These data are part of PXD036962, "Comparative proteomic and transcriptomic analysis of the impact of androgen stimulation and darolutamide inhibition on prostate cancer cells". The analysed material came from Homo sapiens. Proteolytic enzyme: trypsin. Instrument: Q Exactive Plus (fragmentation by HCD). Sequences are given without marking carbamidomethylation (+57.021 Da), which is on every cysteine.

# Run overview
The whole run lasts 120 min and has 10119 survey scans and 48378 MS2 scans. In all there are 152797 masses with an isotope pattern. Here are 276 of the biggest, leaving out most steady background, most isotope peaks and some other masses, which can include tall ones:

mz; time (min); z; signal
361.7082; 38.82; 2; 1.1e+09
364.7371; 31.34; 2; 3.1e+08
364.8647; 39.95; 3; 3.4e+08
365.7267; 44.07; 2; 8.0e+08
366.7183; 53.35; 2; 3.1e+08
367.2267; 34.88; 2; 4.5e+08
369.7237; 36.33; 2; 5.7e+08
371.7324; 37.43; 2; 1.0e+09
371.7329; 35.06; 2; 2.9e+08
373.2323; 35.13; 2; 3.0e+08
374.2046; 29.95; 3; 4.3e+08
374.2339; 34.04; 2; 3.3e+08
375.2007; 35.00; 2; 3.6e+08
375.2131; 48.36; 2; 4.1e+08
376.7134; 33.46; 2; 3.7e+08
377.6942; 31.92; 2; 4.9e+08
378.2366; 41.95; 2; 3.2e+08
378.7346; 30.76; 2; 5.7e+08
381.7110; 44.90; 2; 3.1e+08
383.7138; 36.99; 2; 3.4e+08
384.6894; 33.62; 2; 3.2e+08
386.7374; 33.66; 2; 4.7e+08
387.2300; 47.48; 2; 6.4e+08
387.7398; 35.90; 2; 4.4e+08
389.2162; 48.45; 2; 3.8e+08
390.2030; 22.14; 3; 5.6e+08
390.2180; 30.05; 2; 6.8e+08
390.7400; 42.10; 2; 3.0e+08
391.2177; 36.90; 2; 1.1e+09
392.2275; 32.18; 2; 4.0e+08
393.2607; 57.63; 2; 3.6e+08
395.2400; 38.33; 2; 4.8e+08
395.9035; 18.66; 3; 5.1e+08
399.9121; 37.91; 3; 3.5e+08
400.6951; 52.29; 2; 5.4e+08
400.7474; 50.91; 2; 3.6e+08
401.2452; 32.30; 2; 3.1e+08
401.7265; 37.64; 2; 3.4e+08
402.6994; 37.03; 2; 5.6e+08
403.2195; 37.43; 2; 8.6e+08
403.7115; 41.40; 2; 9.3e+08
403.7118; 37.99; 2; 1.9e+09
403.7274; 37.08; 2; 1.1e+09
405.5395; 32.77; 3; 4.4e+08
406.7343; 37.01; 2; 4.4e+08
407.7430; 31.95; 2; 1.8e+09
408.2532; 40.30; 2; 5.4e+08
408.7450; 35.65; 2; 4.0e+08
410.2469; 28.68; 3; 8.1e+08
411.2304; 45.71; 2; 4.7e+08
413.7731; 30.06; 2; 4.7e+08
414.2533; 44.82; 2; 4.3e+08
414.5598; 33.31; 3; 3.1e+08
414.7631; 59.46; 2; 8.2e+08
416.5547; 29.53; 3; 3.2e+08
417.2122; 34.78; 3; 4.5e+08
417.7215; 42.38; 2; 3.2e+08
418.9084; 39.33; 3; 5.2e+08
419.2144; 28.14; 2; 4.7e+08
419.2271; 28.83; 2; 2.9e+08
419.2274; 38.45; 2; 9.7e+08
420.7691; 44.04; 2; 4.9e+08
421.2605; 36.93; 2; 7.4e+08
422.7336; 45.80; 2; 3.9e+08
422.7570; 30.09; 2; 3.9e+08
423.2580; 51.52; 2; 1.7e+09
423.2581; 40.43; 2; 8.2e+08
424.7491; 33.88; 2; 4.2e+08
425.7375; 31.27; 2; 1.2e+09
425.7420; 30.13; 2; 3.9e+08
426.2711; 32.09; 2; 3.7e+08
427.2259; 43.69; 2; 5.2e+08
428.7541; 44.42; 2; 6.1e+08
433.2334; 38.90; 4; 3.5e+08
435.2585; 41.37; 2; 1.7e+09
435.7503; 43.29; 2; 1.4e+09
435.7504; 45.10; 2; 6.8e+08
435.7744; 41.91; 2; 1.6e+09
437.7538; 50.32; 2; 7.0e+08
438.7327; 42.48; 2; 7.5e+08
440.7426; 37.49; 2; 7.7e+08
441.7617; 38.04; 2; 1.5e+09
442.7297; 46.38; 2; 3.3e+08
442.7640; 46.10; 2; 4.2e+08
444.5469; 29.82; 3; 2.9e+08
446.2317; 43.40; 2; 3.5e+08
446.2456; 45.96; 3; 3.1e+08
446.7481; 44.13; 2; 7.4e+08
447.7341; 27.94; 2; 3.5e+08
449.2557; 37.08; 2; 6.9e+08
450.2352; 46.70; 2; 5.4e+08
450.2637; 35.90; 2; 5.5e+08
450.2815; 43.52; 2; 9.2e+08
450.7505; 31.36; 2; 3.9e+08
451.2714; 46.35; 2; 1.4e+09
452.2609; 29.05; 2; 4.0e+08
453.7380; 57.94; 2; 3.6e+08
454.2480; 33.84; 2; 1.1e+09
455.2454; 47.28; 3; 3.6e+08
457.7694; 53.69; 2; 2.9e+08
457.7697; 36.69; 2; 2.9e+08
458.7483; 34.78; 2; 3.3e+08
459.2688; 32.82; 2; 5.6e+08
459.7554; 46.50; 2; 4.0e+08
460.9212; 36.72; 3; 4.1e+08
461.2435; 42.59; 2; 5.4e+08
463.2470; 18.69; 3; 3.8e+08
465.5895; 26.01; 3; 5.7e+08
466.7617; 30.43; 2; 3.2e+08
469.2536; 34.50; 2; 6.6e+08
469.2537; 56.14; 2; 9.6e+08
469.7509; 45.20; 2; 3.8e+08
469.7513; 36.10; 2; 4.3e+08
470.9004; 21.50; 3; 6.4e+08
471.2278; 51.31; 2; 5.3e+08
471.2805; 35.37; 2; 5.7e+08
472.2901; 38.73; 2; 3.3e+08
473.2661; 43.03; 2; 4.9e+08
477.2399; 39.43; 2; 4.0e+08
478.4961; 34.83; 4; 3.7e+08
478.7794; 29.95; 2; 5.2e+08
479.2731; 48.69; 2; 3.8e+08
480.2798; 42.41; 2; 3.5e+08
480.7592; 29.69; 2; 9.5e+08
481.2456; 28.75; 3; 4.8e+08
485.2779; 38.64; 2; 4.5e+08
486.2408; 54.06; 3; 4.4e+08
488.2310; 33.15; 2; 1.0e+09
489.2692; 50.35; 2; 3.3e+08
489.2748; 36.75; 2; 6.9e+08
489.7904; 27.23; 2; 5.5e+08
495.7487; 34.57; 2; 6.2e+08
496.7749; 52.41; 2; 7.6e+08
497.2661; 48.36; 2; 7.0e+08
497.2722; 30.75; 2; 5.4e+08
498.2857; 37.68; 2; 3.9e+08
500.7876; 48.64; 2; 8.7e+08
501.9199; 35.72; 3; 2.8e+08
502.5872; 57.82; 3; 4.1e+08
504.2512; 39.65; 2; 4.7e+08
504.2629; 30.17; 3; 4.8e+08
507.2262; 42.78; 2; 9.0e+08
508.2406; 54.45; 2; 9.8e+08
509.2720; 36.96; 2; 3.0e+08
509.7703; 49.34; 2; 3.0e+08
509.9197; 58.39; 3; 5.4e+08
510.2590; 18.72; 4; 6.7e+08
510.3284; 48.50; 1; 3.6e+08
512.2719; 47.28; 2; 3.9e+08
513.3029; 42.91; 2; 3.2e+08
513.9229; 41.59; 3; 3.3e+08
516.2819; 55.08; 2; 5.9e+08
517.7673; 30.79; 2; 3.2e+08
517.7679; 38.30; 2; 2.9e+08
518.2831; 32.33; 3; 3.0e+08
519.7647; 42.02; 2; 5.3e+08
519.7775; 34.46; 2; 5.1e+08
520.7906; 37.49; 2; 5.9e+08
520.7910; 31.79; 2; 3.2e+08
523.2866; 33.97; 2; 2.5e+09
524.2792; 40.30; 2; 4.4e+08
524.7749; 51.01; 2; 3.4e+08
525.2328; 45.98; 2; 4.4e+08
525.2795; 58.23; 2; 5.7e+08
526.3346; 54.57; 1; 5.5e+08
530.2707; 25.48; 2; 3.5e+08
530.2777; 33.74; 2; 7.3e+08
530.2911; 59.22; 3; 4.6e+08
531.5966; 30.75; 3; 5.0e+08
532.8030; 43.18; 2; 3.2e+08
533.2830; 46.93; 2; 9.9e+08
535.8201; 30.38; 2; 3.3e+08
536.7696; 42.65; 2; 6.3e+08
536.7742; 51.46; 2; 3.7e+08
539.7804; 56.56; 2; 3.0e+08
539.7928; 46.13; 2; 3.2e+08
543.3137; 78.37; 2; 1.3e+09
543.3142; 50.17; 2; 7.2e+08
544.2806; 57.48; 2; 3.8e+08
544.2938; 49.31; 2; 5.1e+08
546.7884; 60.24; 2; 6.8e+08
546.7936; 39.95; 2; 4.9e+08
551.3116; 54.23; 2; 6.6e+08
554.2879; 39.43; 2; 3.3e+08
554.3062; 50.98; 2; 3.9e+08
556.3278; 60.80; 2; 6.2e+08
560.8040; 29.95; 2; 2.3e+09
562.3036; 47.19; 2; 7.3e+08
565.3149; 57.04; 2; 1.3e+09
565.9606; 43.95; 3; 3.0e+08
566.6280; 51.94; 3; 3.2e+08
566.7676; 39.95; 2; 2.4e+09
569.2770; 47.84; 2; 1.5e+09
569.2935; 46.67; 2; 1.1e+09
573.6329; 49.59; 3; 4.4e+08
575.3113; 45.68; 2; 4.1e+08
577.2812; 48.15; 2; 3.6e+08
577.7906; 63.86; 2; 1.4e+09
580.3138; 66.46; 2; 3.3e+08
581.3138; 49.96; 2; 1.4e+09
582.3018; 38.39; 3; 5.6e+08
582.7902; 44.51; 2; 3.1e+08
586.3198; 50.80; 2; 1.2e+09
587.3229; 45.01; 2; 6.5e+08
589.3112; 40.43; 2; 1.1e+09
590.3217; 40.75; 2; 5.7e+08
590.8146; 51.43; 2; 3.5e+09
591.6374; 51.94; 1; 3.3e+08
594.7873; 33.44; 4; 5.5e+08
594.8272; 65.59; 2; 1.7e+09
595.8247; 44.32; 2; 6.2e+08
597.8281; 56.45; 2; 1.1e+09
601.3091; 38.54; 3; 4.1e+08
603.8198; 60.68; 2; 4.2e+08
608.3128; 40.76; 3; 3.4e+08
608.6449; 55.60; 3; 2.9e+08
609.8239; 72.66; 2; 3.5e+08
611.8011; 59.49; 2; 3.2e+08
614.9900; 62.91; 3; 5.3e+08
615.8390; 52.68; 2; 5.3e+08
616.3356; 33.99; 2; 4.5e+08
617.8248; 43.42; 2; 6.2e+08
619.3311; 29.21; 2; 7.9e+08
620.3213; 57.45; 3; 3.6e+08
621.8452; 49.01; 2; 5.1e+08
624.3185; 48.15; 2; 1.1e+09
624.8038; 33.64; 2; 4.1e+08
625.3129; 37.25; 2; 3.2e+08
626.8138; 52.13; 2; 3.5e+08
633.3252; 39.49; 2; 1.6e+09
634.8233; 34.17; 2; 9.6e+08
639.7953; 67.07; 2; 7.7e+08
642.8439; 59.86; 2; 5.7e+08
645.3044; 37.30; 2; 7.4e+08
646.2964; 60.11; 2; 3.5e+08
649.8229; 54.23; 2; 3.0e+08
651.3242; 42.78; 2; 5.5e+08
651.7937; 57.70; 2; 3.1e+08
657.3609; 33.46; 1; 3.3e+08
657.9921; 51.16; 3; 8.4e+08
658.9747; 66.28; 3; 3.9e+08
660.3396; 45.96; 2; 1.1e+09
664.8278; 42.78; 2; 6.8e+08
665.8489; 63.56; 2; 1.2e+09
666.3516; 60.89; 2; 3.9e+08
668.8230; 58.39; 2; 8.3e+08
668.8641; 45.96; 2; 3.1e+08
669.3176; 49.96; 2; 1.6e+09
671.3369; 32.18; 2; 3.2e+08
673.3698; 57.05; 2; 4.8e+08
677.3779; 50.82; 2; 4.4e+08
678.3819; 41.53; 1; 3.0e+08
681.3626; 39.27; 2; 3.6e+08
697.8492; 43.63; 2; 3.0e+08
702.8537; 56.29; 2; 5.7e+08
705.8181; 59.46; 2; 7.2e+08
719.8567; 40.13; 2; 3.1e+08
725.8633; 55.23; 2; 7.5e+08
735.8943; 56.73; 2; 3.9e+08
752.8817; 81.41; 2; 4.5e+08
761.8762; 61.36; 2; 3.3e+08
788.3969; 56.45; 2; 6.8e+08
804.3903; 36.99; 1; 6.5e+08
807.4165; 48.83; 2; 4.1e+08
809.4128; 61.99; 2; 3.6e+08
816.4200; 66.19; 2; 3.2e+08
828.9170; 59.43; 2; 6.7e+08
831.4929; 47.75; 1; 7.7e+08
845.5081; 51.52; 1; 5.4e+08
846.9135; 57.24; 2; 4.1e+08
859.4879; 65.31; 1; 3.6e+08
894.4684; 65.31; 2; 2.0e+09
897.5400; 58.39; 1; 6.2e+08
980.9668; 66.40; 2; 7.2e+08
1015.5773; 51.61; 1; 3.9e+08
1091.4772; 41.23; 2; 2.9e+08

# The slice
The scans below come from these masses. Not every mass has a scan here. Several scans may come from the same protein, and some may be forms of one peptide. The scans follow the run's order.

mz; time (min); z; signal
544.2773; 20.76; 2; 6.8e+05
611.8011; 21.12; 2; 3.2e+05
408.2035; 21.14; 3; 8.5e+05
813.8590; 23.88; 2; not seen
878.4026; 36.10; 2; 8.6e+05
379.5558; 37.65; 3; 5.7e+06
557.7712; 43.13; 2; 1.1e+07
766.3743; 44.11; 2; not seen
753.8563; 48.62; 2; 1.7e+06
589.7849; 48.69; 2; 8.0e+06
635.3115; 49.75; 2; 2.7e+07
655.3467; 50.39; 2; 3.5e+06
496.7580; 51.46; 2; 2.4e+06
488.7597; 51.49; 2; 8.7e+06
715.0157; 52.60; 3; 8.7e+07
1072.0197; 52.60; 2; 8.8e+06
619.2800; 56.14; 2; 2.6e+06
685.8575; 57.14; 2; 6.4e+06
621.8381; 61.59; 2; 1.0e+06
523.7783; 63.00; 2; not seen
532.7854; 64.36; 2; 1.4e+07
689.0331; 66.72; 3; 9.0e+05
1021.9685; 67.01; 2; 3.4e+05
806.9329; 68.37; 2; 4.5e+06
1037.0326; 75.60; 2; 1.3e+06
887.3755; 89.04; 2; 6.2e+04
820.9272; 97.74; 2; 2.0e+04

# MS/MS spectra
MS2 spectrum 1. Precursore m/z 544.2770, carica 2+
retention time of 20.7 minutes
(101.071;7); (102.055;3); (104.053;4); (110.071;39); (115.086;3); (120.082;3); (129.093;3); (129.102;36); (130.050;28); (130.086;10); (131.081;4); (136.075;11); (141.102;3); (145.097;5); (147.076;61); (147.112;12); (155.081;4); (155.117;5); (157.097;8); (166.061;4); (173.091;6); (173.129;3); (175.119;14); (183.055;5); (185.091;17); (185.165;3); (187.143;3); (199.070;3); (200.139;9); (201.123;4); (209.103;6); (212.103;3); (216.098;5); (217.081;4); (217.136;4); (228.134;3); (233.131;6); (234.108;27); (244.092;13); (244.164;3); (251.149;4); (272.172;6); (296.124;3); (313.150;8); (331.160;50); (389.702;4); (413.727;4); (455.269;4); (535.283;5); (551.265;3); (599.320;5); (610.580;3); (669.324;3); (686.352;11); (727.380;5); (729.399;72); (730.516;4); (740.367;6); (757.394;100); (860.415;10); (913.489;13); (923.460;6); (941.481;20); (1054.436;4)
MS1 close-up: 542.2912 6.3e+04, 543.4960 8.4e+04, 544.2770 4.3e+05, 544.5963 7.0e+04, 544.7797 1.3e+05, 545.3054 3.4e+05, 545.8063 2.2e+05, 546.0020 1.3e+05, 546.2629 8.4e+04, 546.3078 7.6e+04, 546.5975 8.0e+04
Proposed peptide: NLGR[Methyl]GSSAPSQ, fairly confident
Source protein: Bcl2-associated agonist of cell death (BAD, Q92934)
Assigned peaks: b8 at 757.394, a8 at 729.399, y1 at 147.076, y3 at 331.160, y1-17 at 130.050, y2 at 234.108, b10 at 941.481, int. PS at 185.091, b7 at 686.352, y9 at 860.415, a2 at 200.139, int. PS-28 at 157.097, y3-18 at 313.150, Imm-Q at 101.071, b10-18 at 923.460, b8-17 at 740.367, precursor-18^2+ at 535.283, b6 at 599.320, y2-18 at 216.098, b4 at 455.269, y2-17 at 217.081, b7-17 at 669.324, b2 at 228.134

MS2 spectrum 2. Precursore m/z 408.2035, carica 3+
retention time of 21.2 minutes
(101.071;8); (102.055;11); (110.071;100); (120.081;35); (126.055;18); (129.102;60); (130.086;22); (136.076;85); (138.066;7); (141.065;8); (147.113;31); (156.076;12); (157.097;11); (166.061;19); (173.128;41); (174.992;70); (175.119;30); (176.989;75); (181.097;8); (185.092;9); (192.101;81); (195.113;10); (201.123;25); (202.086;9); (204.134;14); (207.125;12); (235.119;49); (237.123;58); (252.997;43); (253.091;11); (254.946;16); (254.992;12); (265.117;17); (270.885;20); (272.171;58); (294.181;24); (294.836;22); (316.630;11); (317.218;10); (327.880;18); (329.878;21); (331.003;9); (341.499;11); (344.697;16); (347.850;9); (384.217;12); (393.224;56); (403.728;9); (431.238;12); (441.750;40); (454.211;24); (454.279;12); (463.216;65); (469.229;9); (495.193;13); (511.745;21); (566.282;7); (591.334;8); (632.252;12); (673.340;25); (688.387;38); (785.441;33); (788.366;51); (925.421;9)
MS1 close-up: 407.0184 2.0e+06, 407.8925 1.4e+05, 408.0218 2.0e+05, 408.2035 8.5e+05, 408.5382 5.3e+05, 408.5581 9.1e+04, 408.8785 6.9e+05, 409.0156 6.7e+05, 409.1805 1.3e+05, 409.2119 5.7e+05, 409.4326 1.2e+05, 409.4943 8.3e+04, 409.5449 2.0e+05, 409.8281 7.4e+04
Proposed peptide: ISPHN[Deamidated]NQHFK, fairly confident
Source protein: Neurofibromin (NF1, P21359)
Assigned peaks: Imm-H at 110.071, y7^2+ at 463.216, y1-18 at 129.102, y6 at 788.366, a2 at 173.128, Imm-F at 120.081, y1 at 147.113, y5 at 673.340, b2 at 201.123, y2 at 294.181, y1-17 at 130.086, y8^2+ at 511.745, int. HN[Deamidated]NQ at 495.193, y3 at 431.238, y8^3+ at 341.499, y7 at 925.421, Imm-Q at 101.071

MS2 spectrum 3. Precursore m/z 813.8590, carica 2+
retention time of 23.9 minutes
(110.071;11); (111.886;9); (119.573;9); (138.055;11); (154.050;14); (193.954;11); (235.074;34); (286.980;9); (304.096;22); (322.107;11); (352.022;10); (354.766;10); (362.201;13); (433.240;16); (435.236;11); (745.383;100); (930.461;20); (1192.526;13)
Proposed peptide: SM[Oxidation]SLDM[Oxidation]GQPSQANTK, confident
Source protein: Neurofibromin (NF1, P21359)
Assigned peaks: y7 at 745.383, b2 at 235.074, b3-18 at 304.096, y9 at 930.461, y4 at 433.240, y11 at 1192.526, y3 at 362.201, b3 at 322.107

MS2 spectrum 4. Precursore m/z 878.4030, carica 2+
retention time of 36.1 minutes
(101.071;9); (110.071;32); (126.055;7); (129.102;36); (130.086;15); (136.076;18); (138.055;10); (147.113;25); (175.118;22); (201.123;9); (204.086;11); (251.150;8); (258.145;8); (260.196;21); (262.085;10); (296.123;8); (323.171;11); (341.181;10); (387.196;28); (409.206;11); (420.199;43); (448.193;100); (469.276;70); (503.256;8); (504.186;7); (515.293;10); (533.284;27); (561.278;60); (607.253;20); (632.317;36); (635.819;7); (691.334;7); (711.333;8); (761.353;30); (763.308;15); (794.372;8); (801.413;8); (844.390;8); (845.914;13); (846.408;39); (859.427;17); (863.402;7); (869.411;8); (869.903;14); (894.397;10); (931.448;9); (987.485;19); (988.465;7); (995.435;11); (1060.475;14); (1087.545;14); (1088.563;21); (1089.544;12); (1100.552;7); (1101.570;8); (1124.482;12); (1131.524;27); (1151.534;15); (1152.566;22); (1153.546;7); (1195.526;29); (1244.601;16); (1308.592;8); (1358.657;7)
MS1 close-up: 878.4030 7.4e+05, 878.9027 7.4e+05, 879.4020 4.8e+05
Proposed peptide: [Gln->pyro-Glu]-QAQHLAETGSNM[Oxidation]NDLK, fairly confident
Source protein: Superkiller complex protein 3 (SKIC3, Q6PGP7)
Assigned peaks: b4 at 448.193, b5 at 561.278, a4 at 420.199, y1-18 at 129.102, b6 at 632.317, Imm-H at 110.071, b7 at 761.353, y11 at 1195.526, y11-64 at 1131.524, a5 at 533.284, y1 at 147.113, y2 at 260.196, y12-64 at 1244.601, y1-17 at 130.086, y10 at 1124.482, y9 at 995.435, y8 at 894.397, Imm-Q at 101.071, y9-64 at 931.448, b8-18 at 844.390, y12 at 1308.592

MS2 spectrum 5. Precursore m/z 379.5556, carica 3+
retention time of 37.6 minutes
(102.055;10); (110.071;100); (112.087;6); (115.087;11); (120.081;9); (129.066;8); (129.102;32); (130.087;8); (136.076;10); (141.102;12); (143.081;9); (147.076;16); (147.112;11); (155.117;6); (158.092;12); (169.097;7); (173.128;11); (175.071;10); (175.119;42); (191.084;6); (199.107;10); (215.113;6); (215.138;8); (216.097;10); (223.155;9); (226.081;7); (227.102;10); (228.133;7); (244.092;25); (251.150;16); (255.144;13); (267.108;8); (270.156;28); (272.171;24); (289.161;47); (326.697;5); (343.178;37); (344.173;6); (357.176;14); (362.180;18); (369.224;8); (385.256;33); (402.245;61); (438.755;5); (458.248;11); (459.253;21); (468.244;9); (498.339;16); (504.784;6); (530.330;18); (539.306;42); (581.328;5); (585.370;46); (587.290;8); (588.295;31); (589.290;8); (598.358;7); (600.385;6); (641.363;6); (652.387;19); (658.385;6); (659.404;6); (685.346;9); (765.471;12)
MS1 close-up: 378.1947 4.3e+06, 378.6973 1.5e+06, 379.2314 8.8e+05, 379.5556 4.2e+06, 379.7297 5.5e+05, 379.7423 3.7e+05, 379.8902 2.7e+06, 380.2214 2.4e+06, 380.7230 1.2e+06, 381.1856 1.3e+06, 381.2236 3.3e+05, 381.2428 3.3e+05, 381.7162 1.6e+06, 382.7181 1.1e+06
Proposed peptide: KNELLHLGGR, confident
Source protein: Superkiller complex protein 3 (SKIC3, Q6PGP7)
Assigned peaks: Imm-H at 110.071, y4 at 402.245, y3 at 289.161, y1 at 175.119, y5 at 539.306, y5^2+ at 270.156, y6 at 652.387, int. NEL at 357.176, y7 at 765.471, y1-17 at 158.092, Imm-E at 102.055, b4-17 at 468.244, int. LGG at 228.133, b5 at 598.358, Imm-R-17 at 112.087, y9^2+ at 504.784, y2-17 at 215.113, b5-17 at 581.328, y6^2+ at 326.697, y8-18^2+ at 438.755

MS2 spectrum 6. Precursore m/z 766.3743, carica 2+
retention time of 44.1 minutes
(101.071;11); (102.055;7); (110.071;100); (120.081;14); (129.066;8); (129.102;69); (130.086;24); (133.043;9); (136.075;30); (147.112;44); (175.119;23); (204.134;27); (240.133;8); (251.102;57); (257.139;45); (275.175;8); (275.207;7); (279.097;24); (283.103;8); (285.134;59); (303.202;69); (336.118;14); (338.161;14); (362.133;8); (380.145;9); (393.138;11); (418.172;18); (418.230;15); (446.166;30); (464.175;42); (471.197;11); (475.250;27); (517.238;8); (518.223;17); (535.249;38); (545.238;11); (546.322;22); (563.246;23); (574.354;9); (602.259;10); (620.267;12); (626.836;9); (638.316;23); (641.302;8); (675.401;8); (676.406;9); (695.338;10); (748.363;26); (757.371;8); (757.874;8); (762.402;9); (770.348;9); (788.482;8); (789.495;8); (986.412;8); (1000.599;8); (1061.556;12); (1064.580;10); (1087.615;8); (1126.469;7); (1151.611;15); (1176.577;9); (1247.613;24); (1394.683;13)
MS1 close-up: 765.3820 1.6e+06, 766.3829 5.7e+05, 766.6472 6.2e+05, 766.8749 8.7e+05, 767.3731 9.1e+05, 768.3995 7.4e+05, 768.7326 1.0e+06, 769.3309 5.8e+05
Proposed peptide: HFADGLETDGTLQK, confident
Source protein: Kinetochore-associated protein DSN1 homolog (DSN1, Q9H410)
Assigned peaks: Imm-H at 110.071, y1-18 at 129.102, b2 at 285.134, a2 at 257.139, y1 at 147.112, y12 at 1247.613, y1-17 at 130.086, y5 at 546.322, Imm-F at 120.081, b3-18 at 338.161, y13 at 1394.683, y10 at 1061.556, b4 at 471.197, Imm-Q at 101.071, b7 at 770.348, y11 at 1176.577, y7 at 762.402, precursor-17^2+ at 757.874, y2 at 275.175, b6 at 641.302, b9 at 986.412, precursor-18^2+ at 757.371, Imm-E at 102.055, b11-18 at 1126.469

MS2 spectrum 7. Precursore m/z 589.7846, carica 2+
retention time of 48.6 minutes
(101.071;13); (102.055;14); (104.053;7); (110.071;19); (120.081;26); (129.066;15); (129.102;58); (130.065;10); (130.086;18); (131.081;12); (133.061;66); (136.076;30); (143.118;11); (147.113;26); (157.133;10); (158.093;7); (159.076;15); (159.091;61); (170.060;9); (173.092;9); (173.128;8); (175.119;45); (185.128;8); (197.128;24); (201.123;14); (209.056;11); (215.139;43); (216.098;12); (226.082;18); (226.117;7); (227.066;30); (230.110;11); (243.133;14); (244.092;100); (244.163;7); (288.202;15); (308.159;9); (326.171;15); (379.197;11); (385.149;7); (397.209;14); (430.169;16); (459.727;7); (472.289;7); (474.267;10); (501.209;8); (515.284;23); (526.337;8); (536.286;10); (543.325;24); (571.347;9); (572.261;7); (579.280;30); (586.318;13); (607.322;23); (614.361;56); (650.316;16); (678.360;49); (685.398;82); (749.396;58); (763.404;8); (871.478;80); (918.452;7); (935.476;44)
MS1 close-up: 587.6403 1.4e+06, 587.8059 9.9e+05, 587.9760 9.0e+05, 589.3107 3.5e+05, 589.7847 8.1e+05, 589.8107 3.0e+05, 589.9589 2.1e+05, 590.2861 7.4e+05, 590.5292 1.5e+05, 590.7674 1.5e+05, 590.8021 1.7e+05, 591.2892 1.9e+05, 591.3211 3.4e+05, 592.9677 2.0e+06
Proposed peptide: DQWAAAM[Oxidation]TLR, confident
Source protein: Ubiquitin-conjugating enzyme E2 K (UBE2K, P61086)
Assigned peaks: b2 at 244.092, y7-64 at 685.398, y8-64 at 871.478, Imm-W at 159.091, y7 at 749.396, y6-64 at 614.361, y6 at 678.360, y1 at 175.119, y8 at 935.476, b2-17 at 227.066, y5-64 at 543.325, y5 at 607.322, b2-18 at 226.082, b3 at 430.169, y2 at 288.202, Imm-Q at 101.071, a2 at 216.098, y4 at 536.286, b4 at 501.209, y8-17^2+ at 459.727, y8-17 at 918.452, Imm-M at 104.053, y1-17 at 158.093, y4-64 at 472.289

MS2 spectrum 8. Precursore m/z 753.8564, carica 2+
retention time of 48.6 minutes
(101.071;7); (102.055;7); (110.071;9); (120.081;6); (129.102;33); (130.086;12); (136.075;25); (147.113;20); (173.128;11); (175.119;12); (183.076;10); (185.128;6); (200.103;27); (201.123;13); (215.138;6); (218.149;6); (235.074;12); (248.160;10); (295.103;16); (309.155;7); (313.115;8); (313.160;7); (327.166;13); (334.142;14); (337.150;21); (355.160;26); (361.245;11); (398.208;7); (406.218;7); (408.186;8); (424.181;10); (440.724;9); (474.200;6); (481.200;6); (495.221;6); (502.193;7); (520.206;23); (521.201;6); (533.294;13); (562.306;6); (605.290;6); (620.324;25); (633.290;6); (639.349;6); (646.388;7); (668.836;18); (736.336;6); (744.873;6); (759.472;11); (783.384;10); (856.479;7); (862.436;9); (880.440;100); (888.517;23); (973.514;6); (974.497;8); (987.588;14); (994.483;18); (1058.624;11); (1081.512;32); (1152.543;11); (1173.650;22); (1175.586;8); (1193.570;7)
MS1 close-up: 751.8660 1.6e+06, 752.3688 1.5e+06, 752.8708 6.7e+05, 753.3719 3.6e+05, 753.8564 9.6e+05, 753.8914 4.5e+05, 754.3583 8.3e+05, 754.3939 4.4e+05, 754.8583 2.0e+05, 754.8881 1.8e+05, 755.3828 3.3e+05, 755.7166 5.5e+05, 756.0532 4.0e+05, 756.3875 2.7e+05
Proposed peptide: D[Dehydrated]GSLASNPYSGDLTK, leaning; alternatively DGS[Dehydrated]LASNPYSGDLTK, doubtful
The peaks do not settle the modification site.
Source protein: Ubiquitin-associated protein 2-like (UBAP2L, Q14157)
Assigned peaks for the first candidate: y8 at 880.440, y1-18 at 129.102, y10 at 1081.512, b4 at 355.160, y6 at 620.324, Imm-Y at 136.075, int. PYSGD at 520.206, b4-18 at 337.150, y1 at 147.113, y9 at 994.483, int. SL at 201.123, y5 at 533.294, a4 at 327.166, y1-17 at 130.086, y11 at 1152.543, y3 at 361.245, int. SL-28 at 173.128, y2 at 248.160, y7 at 783.384, y8^2+ at 440.724, y8-18 at 862.436, b5-18 at 408.186, int. PYSGDL at 633.290, b6-18 at 495.221, int. LT at 215.138, int. LA at 185.128

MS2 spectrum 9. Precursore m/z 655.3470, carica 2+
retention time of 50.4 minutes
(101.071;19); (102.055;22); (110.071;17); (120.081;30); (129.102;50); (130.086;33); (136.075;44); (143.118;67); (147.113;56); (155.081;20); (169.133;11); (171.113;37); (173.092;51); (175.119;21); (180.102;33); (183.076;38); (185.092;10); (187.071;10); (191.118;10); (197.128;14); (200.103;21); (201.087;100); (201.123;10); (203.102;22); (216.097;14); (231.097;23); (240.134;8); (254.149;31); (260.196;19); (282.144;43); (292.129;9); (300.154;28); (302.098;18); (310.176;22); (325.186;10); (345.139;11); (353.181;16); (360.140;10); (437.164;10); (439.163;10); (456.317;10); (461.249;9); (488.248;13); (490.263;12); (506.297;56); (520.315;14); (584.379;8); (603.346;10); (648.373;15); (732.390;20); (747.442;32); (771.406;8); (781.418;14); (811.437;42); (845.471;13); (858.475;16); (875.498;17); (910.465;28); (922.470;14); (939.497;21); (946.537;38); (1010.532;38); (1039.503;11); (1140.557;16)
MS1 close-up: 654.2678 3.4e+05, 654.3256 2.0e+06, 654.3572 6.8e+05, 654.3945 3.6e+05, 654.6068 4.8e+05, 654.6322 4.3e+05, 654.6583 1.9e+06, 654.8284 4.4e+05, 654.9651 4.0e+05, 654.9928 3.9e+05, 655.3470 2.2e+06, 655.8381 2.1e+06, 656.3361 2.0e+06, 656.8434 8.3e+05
Proposed peptide: EAVAQYQM[Oxidation]IIK, confident
Source protein: Superkiller complex protein 3 (SKIC3, Q6PGP7)
Assigned peaks: b2 at 201.087, y1 at 147.113, a2 at 173.092, y1-18 at 129.102, Imm-Y at 136.075, b3-18 at 282.144, y6 at 811.437, y8 at 1010.532, b2-18 at 183.076, y8-64 at 946.537, y1-17 at 130.086, y6-64 at 747.442, b3 at 300.154, a1 at 102.055, y7 at 939.497, Imm-Q at 101.071, y2 at 260.196, y7-64 at 875.498, b4-18 at 353.181, y5 at 648.373, y4 at 520.315, y7-17 at 922.470, y4-64 at 456.317, int. YQM[Oxidation] at 439.163, y5-64 at 584.379

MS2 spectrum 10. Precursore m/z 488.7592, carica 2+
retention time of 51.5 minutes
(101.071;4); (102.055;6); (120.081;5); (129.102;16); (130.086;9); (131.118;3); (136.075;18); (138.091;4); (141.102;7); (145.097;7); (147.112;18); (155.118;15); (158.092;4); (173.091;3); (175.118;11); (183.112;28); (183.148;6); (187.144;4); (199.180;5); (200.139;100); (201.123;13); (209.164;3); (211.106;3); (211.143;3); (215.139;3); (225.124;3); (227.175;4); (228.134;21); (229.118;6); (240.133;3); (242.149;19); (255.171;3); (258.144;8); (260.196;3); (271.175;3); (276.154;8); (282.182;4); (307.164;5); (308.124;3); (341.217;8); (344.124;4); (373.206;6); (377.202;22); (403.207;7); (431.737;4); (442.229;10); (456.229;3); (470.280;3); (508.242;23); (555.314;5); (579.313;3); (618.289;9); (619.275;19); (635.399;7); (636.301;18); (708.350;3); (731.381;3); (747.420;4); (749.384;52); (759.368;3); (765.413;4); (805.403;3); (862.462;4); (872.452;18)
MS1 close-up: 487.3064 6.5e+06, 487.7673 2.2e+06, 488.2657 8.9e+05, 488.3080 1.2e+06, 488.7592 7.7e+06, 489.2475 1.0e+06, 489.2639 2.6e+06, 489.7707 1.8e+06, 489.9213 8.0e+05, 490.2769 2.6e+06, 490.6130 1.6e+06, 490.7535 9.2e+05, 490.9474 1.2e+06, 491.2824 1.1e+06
Proposed peptide: NLLQMTEK, confident
Source protein: Neurofibromin (NF1, P21359)
Assigned peaks: a2 at 200.139, y6 at 749.384, y4 at 508.242, y3 at 377.202, b2 at 228.134, int. LQ at 242.149, y5-17 at 619.275, y5 at 636.301, y1 at 147.112, y1-18 at 129.102, y1-17 at 130.086, y5-18 at 618.289, b3 at 341.217, y2-18 at 258.144, y2 at 276.154, Imm-E at 102.055, int. LL-28 at 199.180, Imm-Q at 101.071, y7^2+ at 431.737, y7 at 862.462, int. LL at 227.175, y6-18 at 731.381, b2-17 at 211.106

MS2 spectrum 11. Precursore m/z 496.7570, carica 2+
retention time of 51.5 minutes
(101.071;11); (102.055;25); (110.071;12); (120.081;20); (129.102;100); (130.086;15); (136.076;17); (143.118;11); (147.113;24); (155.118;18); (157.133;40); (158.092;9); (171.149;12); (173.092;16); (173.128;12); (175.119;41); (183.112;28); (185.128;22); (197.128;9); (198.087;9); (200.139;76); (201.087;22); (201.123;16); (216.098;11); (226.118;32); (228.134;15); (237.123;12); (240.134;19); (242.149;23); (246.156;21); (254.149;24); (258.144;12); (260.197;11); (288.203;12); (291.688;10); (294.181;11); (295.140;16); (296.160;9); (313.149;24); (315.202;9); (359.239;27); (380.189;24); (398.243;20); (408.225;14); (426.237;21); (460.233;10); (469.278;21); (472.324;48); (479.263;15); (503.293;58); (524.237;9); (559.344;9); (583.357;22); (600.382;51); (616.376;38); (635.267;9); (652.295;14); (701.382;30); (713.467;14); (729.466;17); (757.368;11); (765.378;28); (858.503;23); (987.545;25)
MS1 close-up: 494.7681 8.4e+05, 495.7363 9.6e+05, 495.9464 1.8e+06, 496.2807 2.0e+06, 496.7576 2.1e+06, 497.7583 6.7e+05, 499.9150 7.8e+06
Compared with scan 10, the neutral mass is about 16.00 Da heavier. The peaks in common include scan 10's b2 and y1. Moved by the same mass: that scan's y4 to 524.237, y5 to 652.295, y6 to 765.378.
Proposed peptide: NLLQM[Oxidation]TEK, confident
Source protein: Neurofibromin (NF1, P21359)
Assigned peaks: y1-18 at 129.102, a2 at 200.139, y6-64 at 701.382, y6 at 765.378, Imm-E at 102.055, y1 at 147.113, b4 at 469.278, y1-17 at 130.086, b2 at 228.134, y5 at 652.295, y2-18 at 258.144, Imm-Q at 101.071, y5-17 at 635.267, y4 at 524.237

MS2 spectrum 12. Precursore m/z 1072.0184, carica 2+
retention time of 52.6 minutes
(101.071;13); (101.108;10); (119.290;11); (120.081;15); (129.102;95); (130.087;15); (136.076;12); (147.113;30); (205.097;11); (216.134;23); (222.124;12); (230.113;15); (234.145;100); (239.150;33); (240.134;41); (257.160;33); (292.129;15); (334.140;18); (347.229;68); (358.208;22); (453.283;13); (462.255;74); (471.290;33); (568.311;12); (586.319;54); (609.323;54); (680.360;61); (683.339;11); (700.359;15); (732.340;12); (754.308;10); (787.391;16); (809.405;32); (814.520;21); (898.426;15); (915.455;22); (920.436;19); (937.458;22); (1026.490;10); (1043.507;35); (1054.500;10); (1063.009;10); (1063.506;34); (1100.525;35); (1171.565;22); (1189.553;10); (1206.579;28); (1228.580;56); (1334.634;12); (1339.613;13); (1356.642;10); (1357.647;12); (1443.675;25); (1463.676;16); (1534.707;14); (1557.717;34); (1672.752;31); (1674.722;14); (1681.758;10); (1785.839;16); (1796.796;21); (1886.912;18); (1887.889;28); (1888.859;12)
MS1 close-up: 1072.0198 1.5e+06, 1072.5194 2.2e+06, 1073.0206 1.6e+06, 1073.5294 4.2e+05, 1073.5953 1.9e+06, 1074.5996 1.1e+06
Proposed peptide: KQTIDNSQGAYQEAFDISK, confident
Source protein: 14-3-3 protein theta (YWHAQ, P27348)
Assigned peaks: y2 at 234.145, y1-18 at 129.102, y4 at 462.255, y3 at 347.229, y6 at 680.360, y11 at 1228.580, b5 at 586.319, y5 at 609.323, b2-17 at 240.134, y9 at 1100.525, b10 at 1043.507, y14 at 1557.717, precursor-17^2+ at 1063.506, b2-18 at 239.150, b4 at 471.290, b2 at 257.160, y7 at 809.405, y15 at 1672.752, y1 at 147.113, b11 at 1206.579, y13 at 1443.675, y2-18 at 216.134, b3 at 358.208, b8 at 915.455, y8 at 937.458, y10 at 1171.565, b16 at 1796.796, y8-17 at 920.436, int. AFD at 334.140, b13 at 1463.676, b7 at 787.391, y16 at 1785.839, int. QT at 230.113, b8-17 at 898.426, int. YQ at 292.129, y1-17 at 130.087, Imm-F at 120.081, b6 at 700.359, b14 at 1534.707, y12-17 at 1339.613, Imm-Q at 101.071, b4-18 at 453.283, b12 at 1334.634, b5-18 at 568.311, Imm-Y at 136.076, b13^2+ at 732.340, y12 13C at 1357.647, b6-17 at 683.339, a1 at 101.108, b11-17 at 1189.553, precursor-18^2+ at 1063.009, b10-17 at 1026.490, y12 at 1356.642

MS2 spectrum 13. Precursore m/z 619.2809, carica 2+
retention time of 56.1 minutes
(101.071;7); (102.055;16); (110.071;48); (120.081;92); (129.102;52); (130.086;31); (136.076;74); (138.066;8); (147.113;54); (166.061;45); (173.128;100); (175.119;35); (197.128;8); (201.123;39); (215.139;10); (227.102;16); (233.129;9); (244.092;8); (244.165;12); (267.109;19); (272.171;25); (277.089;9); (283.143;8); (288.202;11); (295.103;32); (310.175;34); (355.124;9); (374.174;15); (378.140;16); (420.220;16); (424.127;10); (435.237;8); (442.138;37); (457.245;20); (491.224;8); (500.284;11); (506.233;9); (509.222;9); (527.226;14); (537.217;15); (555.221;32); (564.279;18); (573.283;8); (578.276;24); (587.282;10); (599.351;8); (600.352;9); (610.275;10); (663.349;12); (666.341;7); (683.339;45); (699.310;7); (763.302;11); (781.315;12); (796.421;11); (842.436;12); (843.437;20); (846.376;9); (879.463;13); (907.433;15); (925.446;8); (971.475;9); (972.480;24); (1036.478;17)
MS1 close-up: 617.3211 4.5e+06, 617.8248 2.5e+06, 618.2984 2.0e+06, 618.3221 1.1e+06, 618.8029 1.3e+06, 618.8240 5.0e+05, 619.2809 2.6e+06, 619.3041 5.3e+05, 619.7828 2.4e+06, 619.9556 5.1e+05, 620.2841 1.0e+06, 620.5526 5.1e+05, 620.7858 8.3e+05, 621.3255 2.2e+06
Proposed peptide: [Formyl]-HEM[Oxidation]LPEFYK, fairly confident
Source protein: Cullin-associated NEDD8-dissociated protein 1 (CAND1, Q86VP6)
Assigned peaks: Imm-F at 120.081, Imm-Y at 136.076, y1 at 147.113, y1-18 at 129.102, Imm-H at 110.071, b1 at 166.061, y5 at 683.339, b3 at 442.138, y2 at 310.175, b2 at 295.103, b4 at 555.221, y1-17 at 130.086, y3 at 457.245, a2 at 267.109, int. PE at 227.102, b3-64 at 378.140, Imm-E at 102.055, b4-18 at 537.217, a4 at 527.226, y7-64 at 879.463, b6 at 781.315, y6 at 796.421, b6-18 at 763.302, b3-18 at 424.127, precursor-18^2+ at 610.275, precursor-64^2+ at 587.282, b2-18 at 277.089, b4-64 at 491.224, a1 at 138.066, y7-18 at 925.446

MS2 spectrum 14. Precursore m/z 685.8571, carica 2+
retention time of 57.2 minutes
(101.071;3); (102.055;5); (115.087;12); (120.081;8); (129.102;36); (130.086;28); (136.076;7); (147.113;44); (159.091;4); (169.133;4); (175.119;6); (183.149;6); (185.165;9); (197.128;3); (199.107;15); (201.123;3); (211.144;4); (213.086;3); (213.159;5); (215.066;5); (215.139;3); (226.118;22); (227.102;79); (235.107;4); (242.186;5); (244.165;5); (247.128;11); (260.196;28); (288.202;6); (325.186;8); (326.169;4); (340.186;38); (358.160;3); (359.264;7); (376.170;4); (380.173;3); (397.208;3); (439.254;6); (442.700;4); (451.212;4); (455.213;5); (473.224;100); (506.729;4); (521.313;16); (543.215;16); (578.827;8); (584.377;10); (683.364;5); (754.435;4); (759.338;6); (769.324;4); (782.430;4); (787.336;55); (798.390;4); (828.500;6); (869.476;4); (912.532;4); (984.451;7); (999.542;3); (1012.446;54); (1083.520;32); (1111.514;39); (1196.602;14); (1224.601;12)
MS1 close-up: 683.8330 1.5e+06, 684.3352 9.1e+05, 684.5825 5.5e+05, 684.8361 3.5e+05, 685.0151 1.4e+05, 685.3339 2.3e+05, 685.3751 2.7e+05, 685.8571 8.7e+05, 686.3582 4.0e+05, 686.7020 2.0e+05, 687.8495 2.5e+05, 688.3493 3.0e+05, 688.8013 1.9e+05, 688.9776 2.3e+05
Proposed peptide: [Formyl]-ADDGRPFPQVIK, fairly confident
Source protein: Fructose-bisphosphate aldolase A (ALDOA, P04075)
Assigned peaks: b7 at 787.336, b9 at 1012.446, y1 at 147.113, b10 at 1111.514, y1-18 at 129.102, a10 at 1083.520, y2 at 260.196, y1-17 at 130.086, y9^2+ at 521.313, b5 at 543.215, a11 at 1196.602, b11 at 1224.601, y5 at 584.377, y10^2+ at 578.827, Imm-F at 120.081, int. PQV at 325.186, a9 at 984.451, y3 at 359.264, y7 at 828.500, a7 at 759.338, y2-18 at 242.186, b2 at 215.066, b8^2+ at 442.700, b7-18 at 769.324, b9^2+ at 506.729, Imm-Q at 101.071

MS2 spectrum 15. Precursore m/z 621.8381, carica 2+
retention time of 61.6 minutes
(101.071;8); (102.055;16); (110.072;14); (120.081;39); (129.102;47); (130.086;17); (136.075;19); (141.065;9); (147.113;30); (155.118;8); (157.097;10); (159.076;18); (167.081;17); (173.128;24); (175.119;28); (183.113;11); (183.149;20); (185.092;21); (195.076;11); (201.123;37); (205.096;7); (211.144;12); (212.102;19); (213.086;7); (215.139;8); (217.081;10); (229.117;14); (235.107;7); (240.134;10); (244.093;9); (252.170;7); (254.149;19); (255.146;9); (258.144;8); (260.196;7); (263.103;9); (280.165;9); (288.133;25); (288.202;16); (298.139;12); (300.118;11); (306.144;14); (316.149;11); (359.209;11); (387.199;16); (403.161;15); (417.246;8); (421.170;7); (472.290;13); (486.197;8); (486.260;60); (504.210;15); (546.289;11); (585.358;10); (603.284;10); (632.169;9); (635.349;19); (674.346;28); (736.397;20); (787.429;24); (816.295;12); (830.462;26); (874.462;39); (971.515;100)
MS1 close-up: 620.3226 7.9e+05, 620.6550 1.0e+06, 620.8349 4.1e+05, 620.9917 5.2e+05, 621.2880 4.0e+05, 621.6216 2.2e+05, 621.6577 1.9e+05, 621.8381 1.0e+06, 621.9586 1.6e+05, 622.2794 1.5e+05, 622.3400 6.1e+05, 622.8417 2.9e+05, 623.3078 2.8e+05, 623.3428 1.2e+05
Proposed peptide: ASLPSIQEELR, confident
Source protein: GON-4-like protein (GON4L, Q3T8J9) (or a close relative)
Assigned peaks: y8 at 971.515, y8^2+ at 486.260, y7 at 874.462, y1 at 175.119, y5 at 674.346, y6 at 787.429, b3-18 at 254.149, b2 at 159.076, Imm-E at 102.055, y2 at 288.202, y4 at 546.289, b2-18 at 141.065, y3 at 417.246, Imm-Q at 101.071

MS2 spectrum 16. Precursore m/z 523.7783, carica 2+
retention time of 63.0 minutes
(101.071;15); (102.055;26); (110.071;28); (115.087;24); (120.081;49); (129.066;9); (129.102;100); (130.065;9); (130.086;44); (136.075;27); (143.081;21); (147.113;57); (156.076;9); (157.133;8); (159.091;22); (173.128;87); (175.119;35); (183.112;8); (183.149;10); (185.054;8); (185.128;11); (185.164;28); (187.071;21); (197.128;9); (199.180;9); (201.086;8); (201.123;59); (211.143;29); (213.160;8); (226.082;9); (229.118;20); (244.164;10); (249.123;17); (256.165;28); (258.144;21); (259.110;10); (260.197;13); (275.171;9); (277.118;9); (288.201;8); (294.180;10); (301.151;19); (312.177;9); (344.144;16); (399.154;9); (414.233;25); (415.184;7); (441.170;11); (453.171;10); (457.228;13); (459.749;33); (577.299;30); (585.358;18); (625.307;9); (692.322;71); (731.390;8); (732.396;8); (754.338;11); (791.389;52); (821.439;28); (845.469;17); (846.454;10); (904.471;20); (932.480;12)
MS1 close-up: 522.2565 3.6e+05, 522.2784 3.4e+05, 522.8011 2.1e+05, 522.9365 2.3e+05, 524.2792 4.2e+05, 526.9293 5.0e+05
Proposed peptide: AALVDYLD[Dehydrated]GK, fairly confident
Source protein: Superkiller complex protein 3 (SKIC3, Q6PGP7)
Assigned peaks: y1-18 at 129.102, y6 at 692.322, y1 at 147.113, y7 at 791.389, y1-17 at 130.086, y5 at 577.299, b3 at 256.165, Imm-Y at 136.075, y4 at 414.233, a2 at 115.087, b2 at 143.081, y8 at 904.471, y3 at 301.151

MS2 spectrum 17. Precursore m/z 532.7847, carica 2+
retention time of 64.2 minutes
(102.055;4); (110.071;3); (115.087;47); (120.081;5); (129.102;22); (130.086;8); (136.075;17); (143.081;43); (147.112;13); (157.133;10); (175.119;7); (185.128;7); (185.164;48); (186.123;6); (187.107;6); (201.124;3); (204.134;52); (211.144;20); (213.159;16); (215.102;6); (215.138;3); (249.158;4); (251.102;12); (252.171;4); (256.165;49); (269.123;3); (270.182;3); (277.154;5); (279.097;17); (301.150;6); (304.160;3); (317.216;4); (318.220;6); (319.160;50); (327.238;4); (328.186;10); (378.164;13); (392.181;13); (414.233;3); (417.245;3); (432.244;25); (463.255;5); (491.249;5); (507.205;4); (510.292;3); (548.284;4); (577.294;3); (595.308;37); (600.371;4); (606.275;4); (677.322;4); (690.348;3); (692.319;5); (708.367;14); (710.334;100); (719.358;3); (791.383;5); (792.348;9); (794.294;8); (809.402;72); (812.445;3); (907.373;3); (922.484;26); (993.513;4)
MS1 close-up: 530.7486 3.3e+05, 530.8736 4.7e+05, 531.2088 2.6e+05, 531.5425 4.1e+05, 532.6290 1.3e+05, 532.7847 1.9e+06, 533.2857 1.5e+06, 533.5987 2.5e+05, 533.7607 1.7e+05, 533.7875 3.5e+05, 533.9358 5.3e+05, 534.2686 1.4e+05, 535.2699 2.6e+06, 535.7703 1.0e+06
Against scan 16, this peptide measures about 18.01 Da heavier. Shared peaks include scan 16's b2, b3 and y1. Shifted by that mass: scan 16's y3 to 319.160, y4 to 432.244, y5 to 595.308, y6 to 710.334, y7 to 809.402.
Proposed peptide: AALVDYLDGK, confident
Source protein: Superkiller complex protein 3 (SKIC3, Q6PGP7)
Assigned peaks: y6 at 710.334, y7 at 809.402, y2 at 204.134, y3 at 319.160, b3 at 256.165, int. LV-28 at 185.164, a2 at 115.087, b2 at 143.081, y5 at 595.308, y8 at 922.484, y4 at 432.244, y1-18 at 129.102, Imm-Y at 136.075, int. DY at 279.097, int. LV at 213.159, int. VDY at 378.164, y1 at 147.112, int. DYL at 392.181, int. DY-28 at 251.102, int. AL-28 at 157.133, int. LVD at 328.186, y1-17 at 130.086, int. AL at 185.128, y2-18 at 186.123, int. VD at 215.102, y2-17 at 187.107, y3-18 at 301.150, int. LVDY at 491.249, y6-18 at 692.319, int. YL at 277.154, int. DYLD at 507.205, y9 at 993.513, int. YL-28 at 249.158, y5-18 at 577.294, y4-18 at 414.233

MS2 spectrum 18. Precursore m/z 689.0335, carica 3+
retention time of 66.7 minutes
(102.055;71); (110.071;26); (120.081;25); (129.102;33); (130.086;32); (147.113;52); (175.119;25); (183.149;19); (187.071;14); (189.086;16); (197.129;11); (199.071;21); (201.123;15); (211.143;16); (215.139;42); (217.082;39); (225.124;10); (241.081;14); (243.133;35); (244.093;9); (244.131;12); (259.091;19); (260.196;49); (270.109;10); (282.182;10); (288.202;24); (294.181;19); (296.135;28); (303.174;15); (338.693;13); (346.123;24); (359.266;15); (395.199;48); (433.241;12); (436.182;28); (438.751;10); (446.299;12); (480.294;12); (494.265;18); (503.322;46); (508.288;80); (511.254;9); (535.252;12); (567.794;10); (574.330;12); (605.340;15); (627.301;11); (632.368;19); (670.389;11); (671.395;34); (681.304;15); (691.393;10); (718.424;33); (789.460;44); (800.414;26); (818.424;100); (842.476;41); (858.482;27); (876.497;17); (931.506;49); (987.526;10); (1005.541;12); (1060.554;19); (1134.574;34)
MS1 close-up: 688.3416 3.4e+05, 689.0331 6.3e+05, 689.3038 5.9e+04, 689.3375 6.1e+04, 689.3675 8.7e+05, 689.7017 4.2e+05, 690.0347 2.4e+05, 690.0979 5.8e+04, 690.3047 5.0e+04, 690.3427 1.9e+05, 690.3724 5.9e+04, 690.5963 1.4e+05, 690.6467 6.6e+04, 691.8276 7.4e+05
Proposed peptide: GTHVLPIASEELEGEGSVLK, confident
Source protein: Grainyhead-like protein 1 homolog (GRHL1, Q9NZI5)
Assigned peaks: y8 at 818.424, b5 at 508.288, Imm-E at 102.055, y1 at 147.113, y9 at 931.506, y2 at 260.196, b4 at 395.199, y5 at 503.322, b8 at 789.460, y4-17^2+ at 215.139, int. SE at 217.082, int. EL at 243.133, b11 at 1134.574, y1-18 at 129.102, b7 at 718.424, y1-17 at 130.086, b3 at 296.135, b9-18 at 858.482, y8-18 at 800.414, Imm-H at 110.071, int. SEE at 346.123, int. SE-18 at 199.071, y10 at 1060.554, int. LP-28 at 183.149, int. EE at 259.091, y6 at 632.368, b10-18^2+ at 494.265, b9 at 876.497, int. SE-28 at 189.086, int. LP at 211.143, b6 at 605.340, y3 at 359.266, b6^2+ at 303.174, int. EG at 187.071, int. EE-18 at 241.081, b10 at 1005.541, y4 at 446.299, a5 at 480.294, int. GSV at 244.131, int. PIASEE at 627.301, int. PIA at 282.182, int. EL-18 at 225.124, b11^2+ at 567.794, b9^2+ at 438.751, b10-18 at 987.526, int. GEG at 244.093

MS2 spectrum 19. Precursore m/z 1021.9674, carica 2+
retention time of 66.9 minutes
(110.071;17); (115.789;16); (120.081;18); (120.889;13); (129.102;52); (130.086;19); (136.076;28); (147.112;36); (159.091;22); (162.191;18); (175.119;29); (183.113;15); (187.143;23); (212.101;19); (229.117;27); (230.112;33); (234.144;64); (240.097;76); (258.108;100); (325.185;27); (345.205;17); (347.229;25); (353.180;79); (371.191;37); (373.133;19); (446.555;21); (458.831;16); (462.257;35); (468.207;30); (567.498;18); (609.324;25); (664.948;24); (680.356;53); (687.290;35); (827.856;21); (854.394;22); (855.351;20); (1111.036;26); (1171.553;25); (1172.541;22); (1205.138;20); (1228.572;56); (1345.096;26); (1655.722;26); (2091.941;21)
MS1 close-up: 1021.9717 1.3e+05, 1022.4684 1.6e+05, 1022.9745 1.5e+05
Relative to scan 12, the neutral mass is about 100.10 Da lighter. Recurring here: scan 12's y1, y2, y3, y4, y5, y6, y10 and y11. Shifted by that mass: that scan's b3 to 258.108 (b2 here), b4 to 371.191 (b3 here), b7 to 687.290 (b6 here).
Proposed peptide: [Formyl]-QTIDNSQGAYQEAFDISK, fairly confident
Source protein: 14-3-3 protein theta (YWHAQ, P27348)
Assigned peaks: b2 at 258.108, b3-18 at 353.180, b2-18 at 240.097, y2 at 234.144, y11 at 1228.572, y6 at 680.356, y1-18 at 129.102, b3 at 371.191, y1 at 147.112, b6 at 687.290, y4 at 462.257, a2 at 230.112, b4-18 at 468.207, Imm-Y at 136.076, int. ID at 229.117, y15-17 at 1655.722, y3 at 347.229, y5 at 609.324, y10 at 1171.553, y15-18^2+ at 827.856, b8-17 at 855.351, y1-17 at 130.086, Imm-F at 120.081

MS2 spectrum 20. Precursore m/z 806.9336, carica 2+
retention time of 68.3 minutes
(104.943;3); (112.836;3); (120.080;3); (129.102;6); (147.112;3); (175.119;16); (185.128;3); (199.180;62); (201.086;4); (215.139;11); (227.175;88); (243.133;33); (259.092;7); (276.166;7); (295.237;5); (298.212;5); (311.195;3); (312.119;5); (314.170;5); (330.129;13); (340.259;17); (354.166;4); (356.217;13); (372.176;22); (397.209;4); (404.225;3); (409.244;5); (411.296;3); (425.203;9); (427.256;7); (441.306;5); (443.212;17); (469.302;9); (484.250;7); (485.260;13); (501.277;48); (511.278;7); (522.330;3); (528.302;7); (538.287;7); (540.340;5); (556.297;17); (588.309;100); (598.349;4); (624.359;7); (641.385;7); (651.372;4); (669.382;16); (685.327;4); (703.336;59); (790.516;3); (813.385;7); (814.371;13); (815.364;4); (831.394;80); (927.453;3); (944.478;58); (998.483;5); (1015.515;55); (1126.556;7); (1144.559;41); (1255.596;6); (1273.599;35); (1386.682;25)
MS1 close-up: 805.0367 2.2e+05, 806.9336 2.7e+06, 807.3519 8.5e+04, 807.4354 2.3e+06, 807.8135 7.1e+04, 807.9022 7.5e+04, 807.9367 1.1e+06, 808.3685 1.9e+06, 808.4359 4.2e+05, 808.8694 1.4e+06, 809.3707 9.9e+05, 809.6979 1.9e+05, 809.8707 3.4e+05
Proposed peptide: LLLEEALQDSPQTR, confident
Source protein: DCC-interacting protein 13-beta (APPL2, Q8NEU8)
Assigned peaks: y5 at 588.309, b2 at 227.175, y7 at 831.394, a2 at 199.180, y6 at 703.336, y8 at 944.478, y9 at 1015.515, y4 at 501.277, y10 at 1144.559, y11 at 1273.599, int. LE at 243.133, y12 at 1386.682, int. LEE at 372.176, b3 at 340.259, int. LEEA at 443.212, b6 at 669.382, y1 at 175.119, y7-17 at 814.371, int. LLE at 356.217, int. EEA at 330.129, int. LLEE at 485.260, int. LE-28 at 215.139, b4 at 469.302, y2 at 276.166, y4-17 at 484.250, a6 at 641.385, int. EE at 259.092, y10-18 at 1126.556, y7-18 at 813.385, y11-18 at 1255.596, int. EAL at 314.170, int. EEA-18 at 312.119, y9-17 at 998.483, a4 at 441.306, y6-18 at 685.327, int. EA at 201.086, b6-18 at 651.372, b5 at 598.349, int. LEE-18 at 354.166, y8-17 at 927.453, y3 at 404.225, int. AL at 185.128

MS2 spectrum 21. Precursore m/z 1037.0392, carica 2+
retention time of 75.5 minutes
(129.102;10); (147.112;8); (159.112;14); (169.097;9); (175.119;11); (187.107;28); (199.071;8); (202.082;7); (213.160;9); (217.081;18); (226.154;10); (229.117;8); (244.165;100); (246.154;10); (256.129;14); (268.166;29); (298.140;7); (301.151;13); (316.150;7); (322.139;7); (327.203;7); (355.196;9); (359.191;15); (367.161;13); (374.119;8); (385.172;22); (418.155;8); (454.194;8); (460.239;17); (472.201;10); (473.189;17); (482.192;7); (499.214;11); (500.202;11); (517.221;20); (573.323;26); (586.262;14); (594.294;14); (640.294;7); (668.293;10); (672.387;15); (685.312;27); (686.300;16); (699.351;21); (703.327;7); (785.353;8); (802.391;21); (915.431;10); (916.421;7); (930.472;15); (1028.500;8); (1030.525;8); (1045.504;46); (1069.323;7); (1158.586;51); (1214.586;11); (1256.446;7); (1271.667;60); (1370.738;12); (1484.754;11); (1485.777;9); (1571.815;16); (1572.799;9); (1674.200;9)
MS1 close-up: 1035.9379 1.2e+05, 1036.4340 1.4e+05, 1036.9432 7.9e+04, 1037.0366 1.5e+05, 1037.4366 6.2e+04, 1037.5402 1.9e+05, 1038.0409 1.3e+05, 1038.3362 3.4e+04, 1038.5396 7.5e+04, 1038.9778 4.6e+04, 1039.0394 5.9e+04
Proposed peptide: VSVSESNVLLDEEVLTDPK, fairly confident
Source protein: Neurofibromin (NF1, P21359)
Assigned peaks: y2 at 244.165, y11 at 1271.667, y10 at 1158.586, y9 at 1045.504, b3-18 at 268.166, b2 at 187.107, b7-18 at 685.312, y5 at 573.323, b8 at 802.391, int. SE at 217.081, y4 at 460.239, int. DEEV at 473.189, b7-17 at 686.300, y14 at 1571.815, y3 at 359.191, y6 at 672.387, y8 at 930.472, a2 at 159.112, int. SNV at 301.151, y12 at 1370.738, y2-18 at 226.154, y1-18 at 129.102, b2-18 at 169.097, b4-18 at 355.196, int. VL at 213.160, int. DEE at 374.119, int. LD at 229.117, int. SE-18 at 199.071, int. SESN at 418.155, y1 at 147.112, int. VSE-18 at 298.140, int. VSE at 316.150, int. NVL at 327.203, int. SN at 202.082, b7 at 703.327

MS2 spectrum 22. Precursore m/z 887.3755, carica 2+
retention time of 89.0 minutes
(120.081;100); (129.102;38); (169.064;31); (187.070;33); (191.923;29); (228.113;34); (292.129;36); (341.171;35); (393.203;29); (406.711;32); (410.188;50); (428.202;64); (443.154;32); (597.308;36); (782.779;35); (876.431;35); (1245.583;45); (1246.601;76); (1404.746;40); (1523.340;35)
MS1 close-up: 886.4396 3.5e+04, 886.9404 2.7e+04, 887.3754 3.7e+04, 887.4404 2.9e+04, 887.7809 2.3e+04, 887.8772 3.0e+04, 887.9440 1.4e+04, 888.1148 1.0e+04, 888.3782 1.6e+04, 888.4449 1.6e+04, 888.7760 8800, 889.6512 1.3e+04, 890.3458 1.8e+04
Proposed peptide: no peptide assigned

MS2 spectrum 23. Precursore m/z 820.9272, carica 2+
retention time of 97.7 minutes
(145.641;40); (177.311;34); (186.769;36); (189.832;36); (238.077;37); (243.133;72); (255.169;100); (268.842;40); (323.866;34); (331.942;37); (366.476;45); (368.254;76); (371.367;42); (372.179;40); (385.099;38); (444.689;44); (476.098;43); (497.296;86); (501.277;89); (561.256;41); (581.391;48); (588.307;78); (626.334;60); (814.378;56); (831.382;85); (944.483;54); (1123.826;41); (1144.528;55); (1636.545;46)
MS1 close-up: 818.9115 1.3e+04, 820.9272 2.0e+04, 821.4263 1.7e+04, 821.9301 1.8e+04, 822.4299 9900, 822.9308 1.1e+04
Relative to scan 20, this peptide measures about 27.99 Da heavier. Recurring here: scan 20's y4, y5, y7 and y8. Moved by the same mass: scan 20's b2 to 255.169, b3 to 368.254, b4 to 497.296, b5 to 626.334.
Proposed peptide: [Formyl]-LLLEEALQDSPQTR, fairly confident
Source protein: DCC-interacting protein 13-beta (APPL2, Q8NEU8)
Assigned peaks: b2 at 255.169, y4 at 501.277, b4 at 497.296, y7 at 831.382, y5 at 588.307, b3 at 368.254, int. LE at 243.133, b5 at 626.334, y7-17 at 814.378, y8 at 944.483

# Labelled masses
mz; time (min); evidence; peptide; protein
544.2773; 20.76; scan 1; NLGR[Methyl]GSSAPSQ; BAD
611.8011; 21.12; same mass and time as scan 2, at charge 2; ISPHN[Deamidated]NQHFK; NF1
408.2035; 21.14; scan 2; ISPHN[Deamidated]NQHFK; NF1
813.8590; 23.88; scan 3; SM[Oxidation]SLDM[Oxidation]GQPSQANTK; NF1
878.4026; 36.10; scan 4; [Gln->pyro-Glu]-QAQHLAETGSNM[Oxidation]NDLK; SKIC3
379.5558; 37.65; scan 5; KNELLHLGGR; SKIC3
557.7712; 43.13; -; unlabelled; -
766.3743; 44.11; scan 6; HFADGLETDGTLQK; DSN1
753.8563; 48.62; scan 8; D[Dehydrated]GSLASNPYSGDLTK (site uncertain); UBAP2L
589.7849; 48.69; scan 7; DQWAAAM[Oxidation]TLR; UBE2K
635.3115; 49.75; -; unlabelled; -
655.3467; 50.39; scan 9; EAVAQYQM[Oxidation]IIK; SKIC3
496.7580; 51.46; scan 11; NLLQM[Oxidation]TEK; NF1
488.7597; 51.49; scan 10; NLLQMTEK; NF1
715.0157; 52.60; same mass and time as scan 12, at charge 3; KQTIDNSQGAYQEAFDISK; YWHAQ
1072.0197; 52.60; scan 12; KQTIDNSQGAYQEAFDISK; YWHAQ
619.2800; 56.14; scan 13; [Formyl]-HEM[Oxidation]LPEFYK; CAND1
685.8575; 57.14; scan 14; [Formyl]-ADDGRPFPQVIK; ALDOA
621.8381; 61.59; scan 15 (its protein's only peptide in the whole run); ASLPSIQEELR; GON4L (or a close relative) (rests on one peptide)
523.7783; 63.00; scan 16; AALVDYLD[Dehydrated]GK; SKIC3
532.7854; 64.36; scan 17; AALVDYLDGK; SKIC3
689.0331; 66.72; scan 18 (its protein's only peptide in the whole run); GTHVLPIASEELEGEGSVLK; GRHL1 (rests on one peptide)
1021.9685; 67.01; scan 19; [Formyl]-QTIDNSQGAYQEAFDISK; YWHAQ
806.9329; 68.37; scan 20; LLLEEALQDSPQTR; APPL2
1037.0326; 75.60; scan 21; VSVSESNVLLDEEVLTDPK; NF1
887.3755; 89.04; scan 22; unlabelled; -
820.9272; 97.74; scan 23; [Formyl]-LLLEEALQDSPQTR; APPL2

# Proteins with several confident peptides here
- Scans 2, 3, 10, 11 and 21: 4 peptides of Neurofibromin (NF1, P21359). These scans cover residues 386-395, 1338-1345, 2521-2535 and 2596-2614 of its 2839 residues.
- Scans 4, 5, 9, 16 and 17: 4 peptides of Superkiller complex protein 3 (SKIC3, Q6PGP7). These scans cover residues 650-660, 682-691, 755-764 and 789-804 of its 1564 residues.
- Scans 12 and 19: 2 peptides of 14-3-3 protein theta (YWHAQ, P27348). These scans cover residues 139-157 of its 245 residues.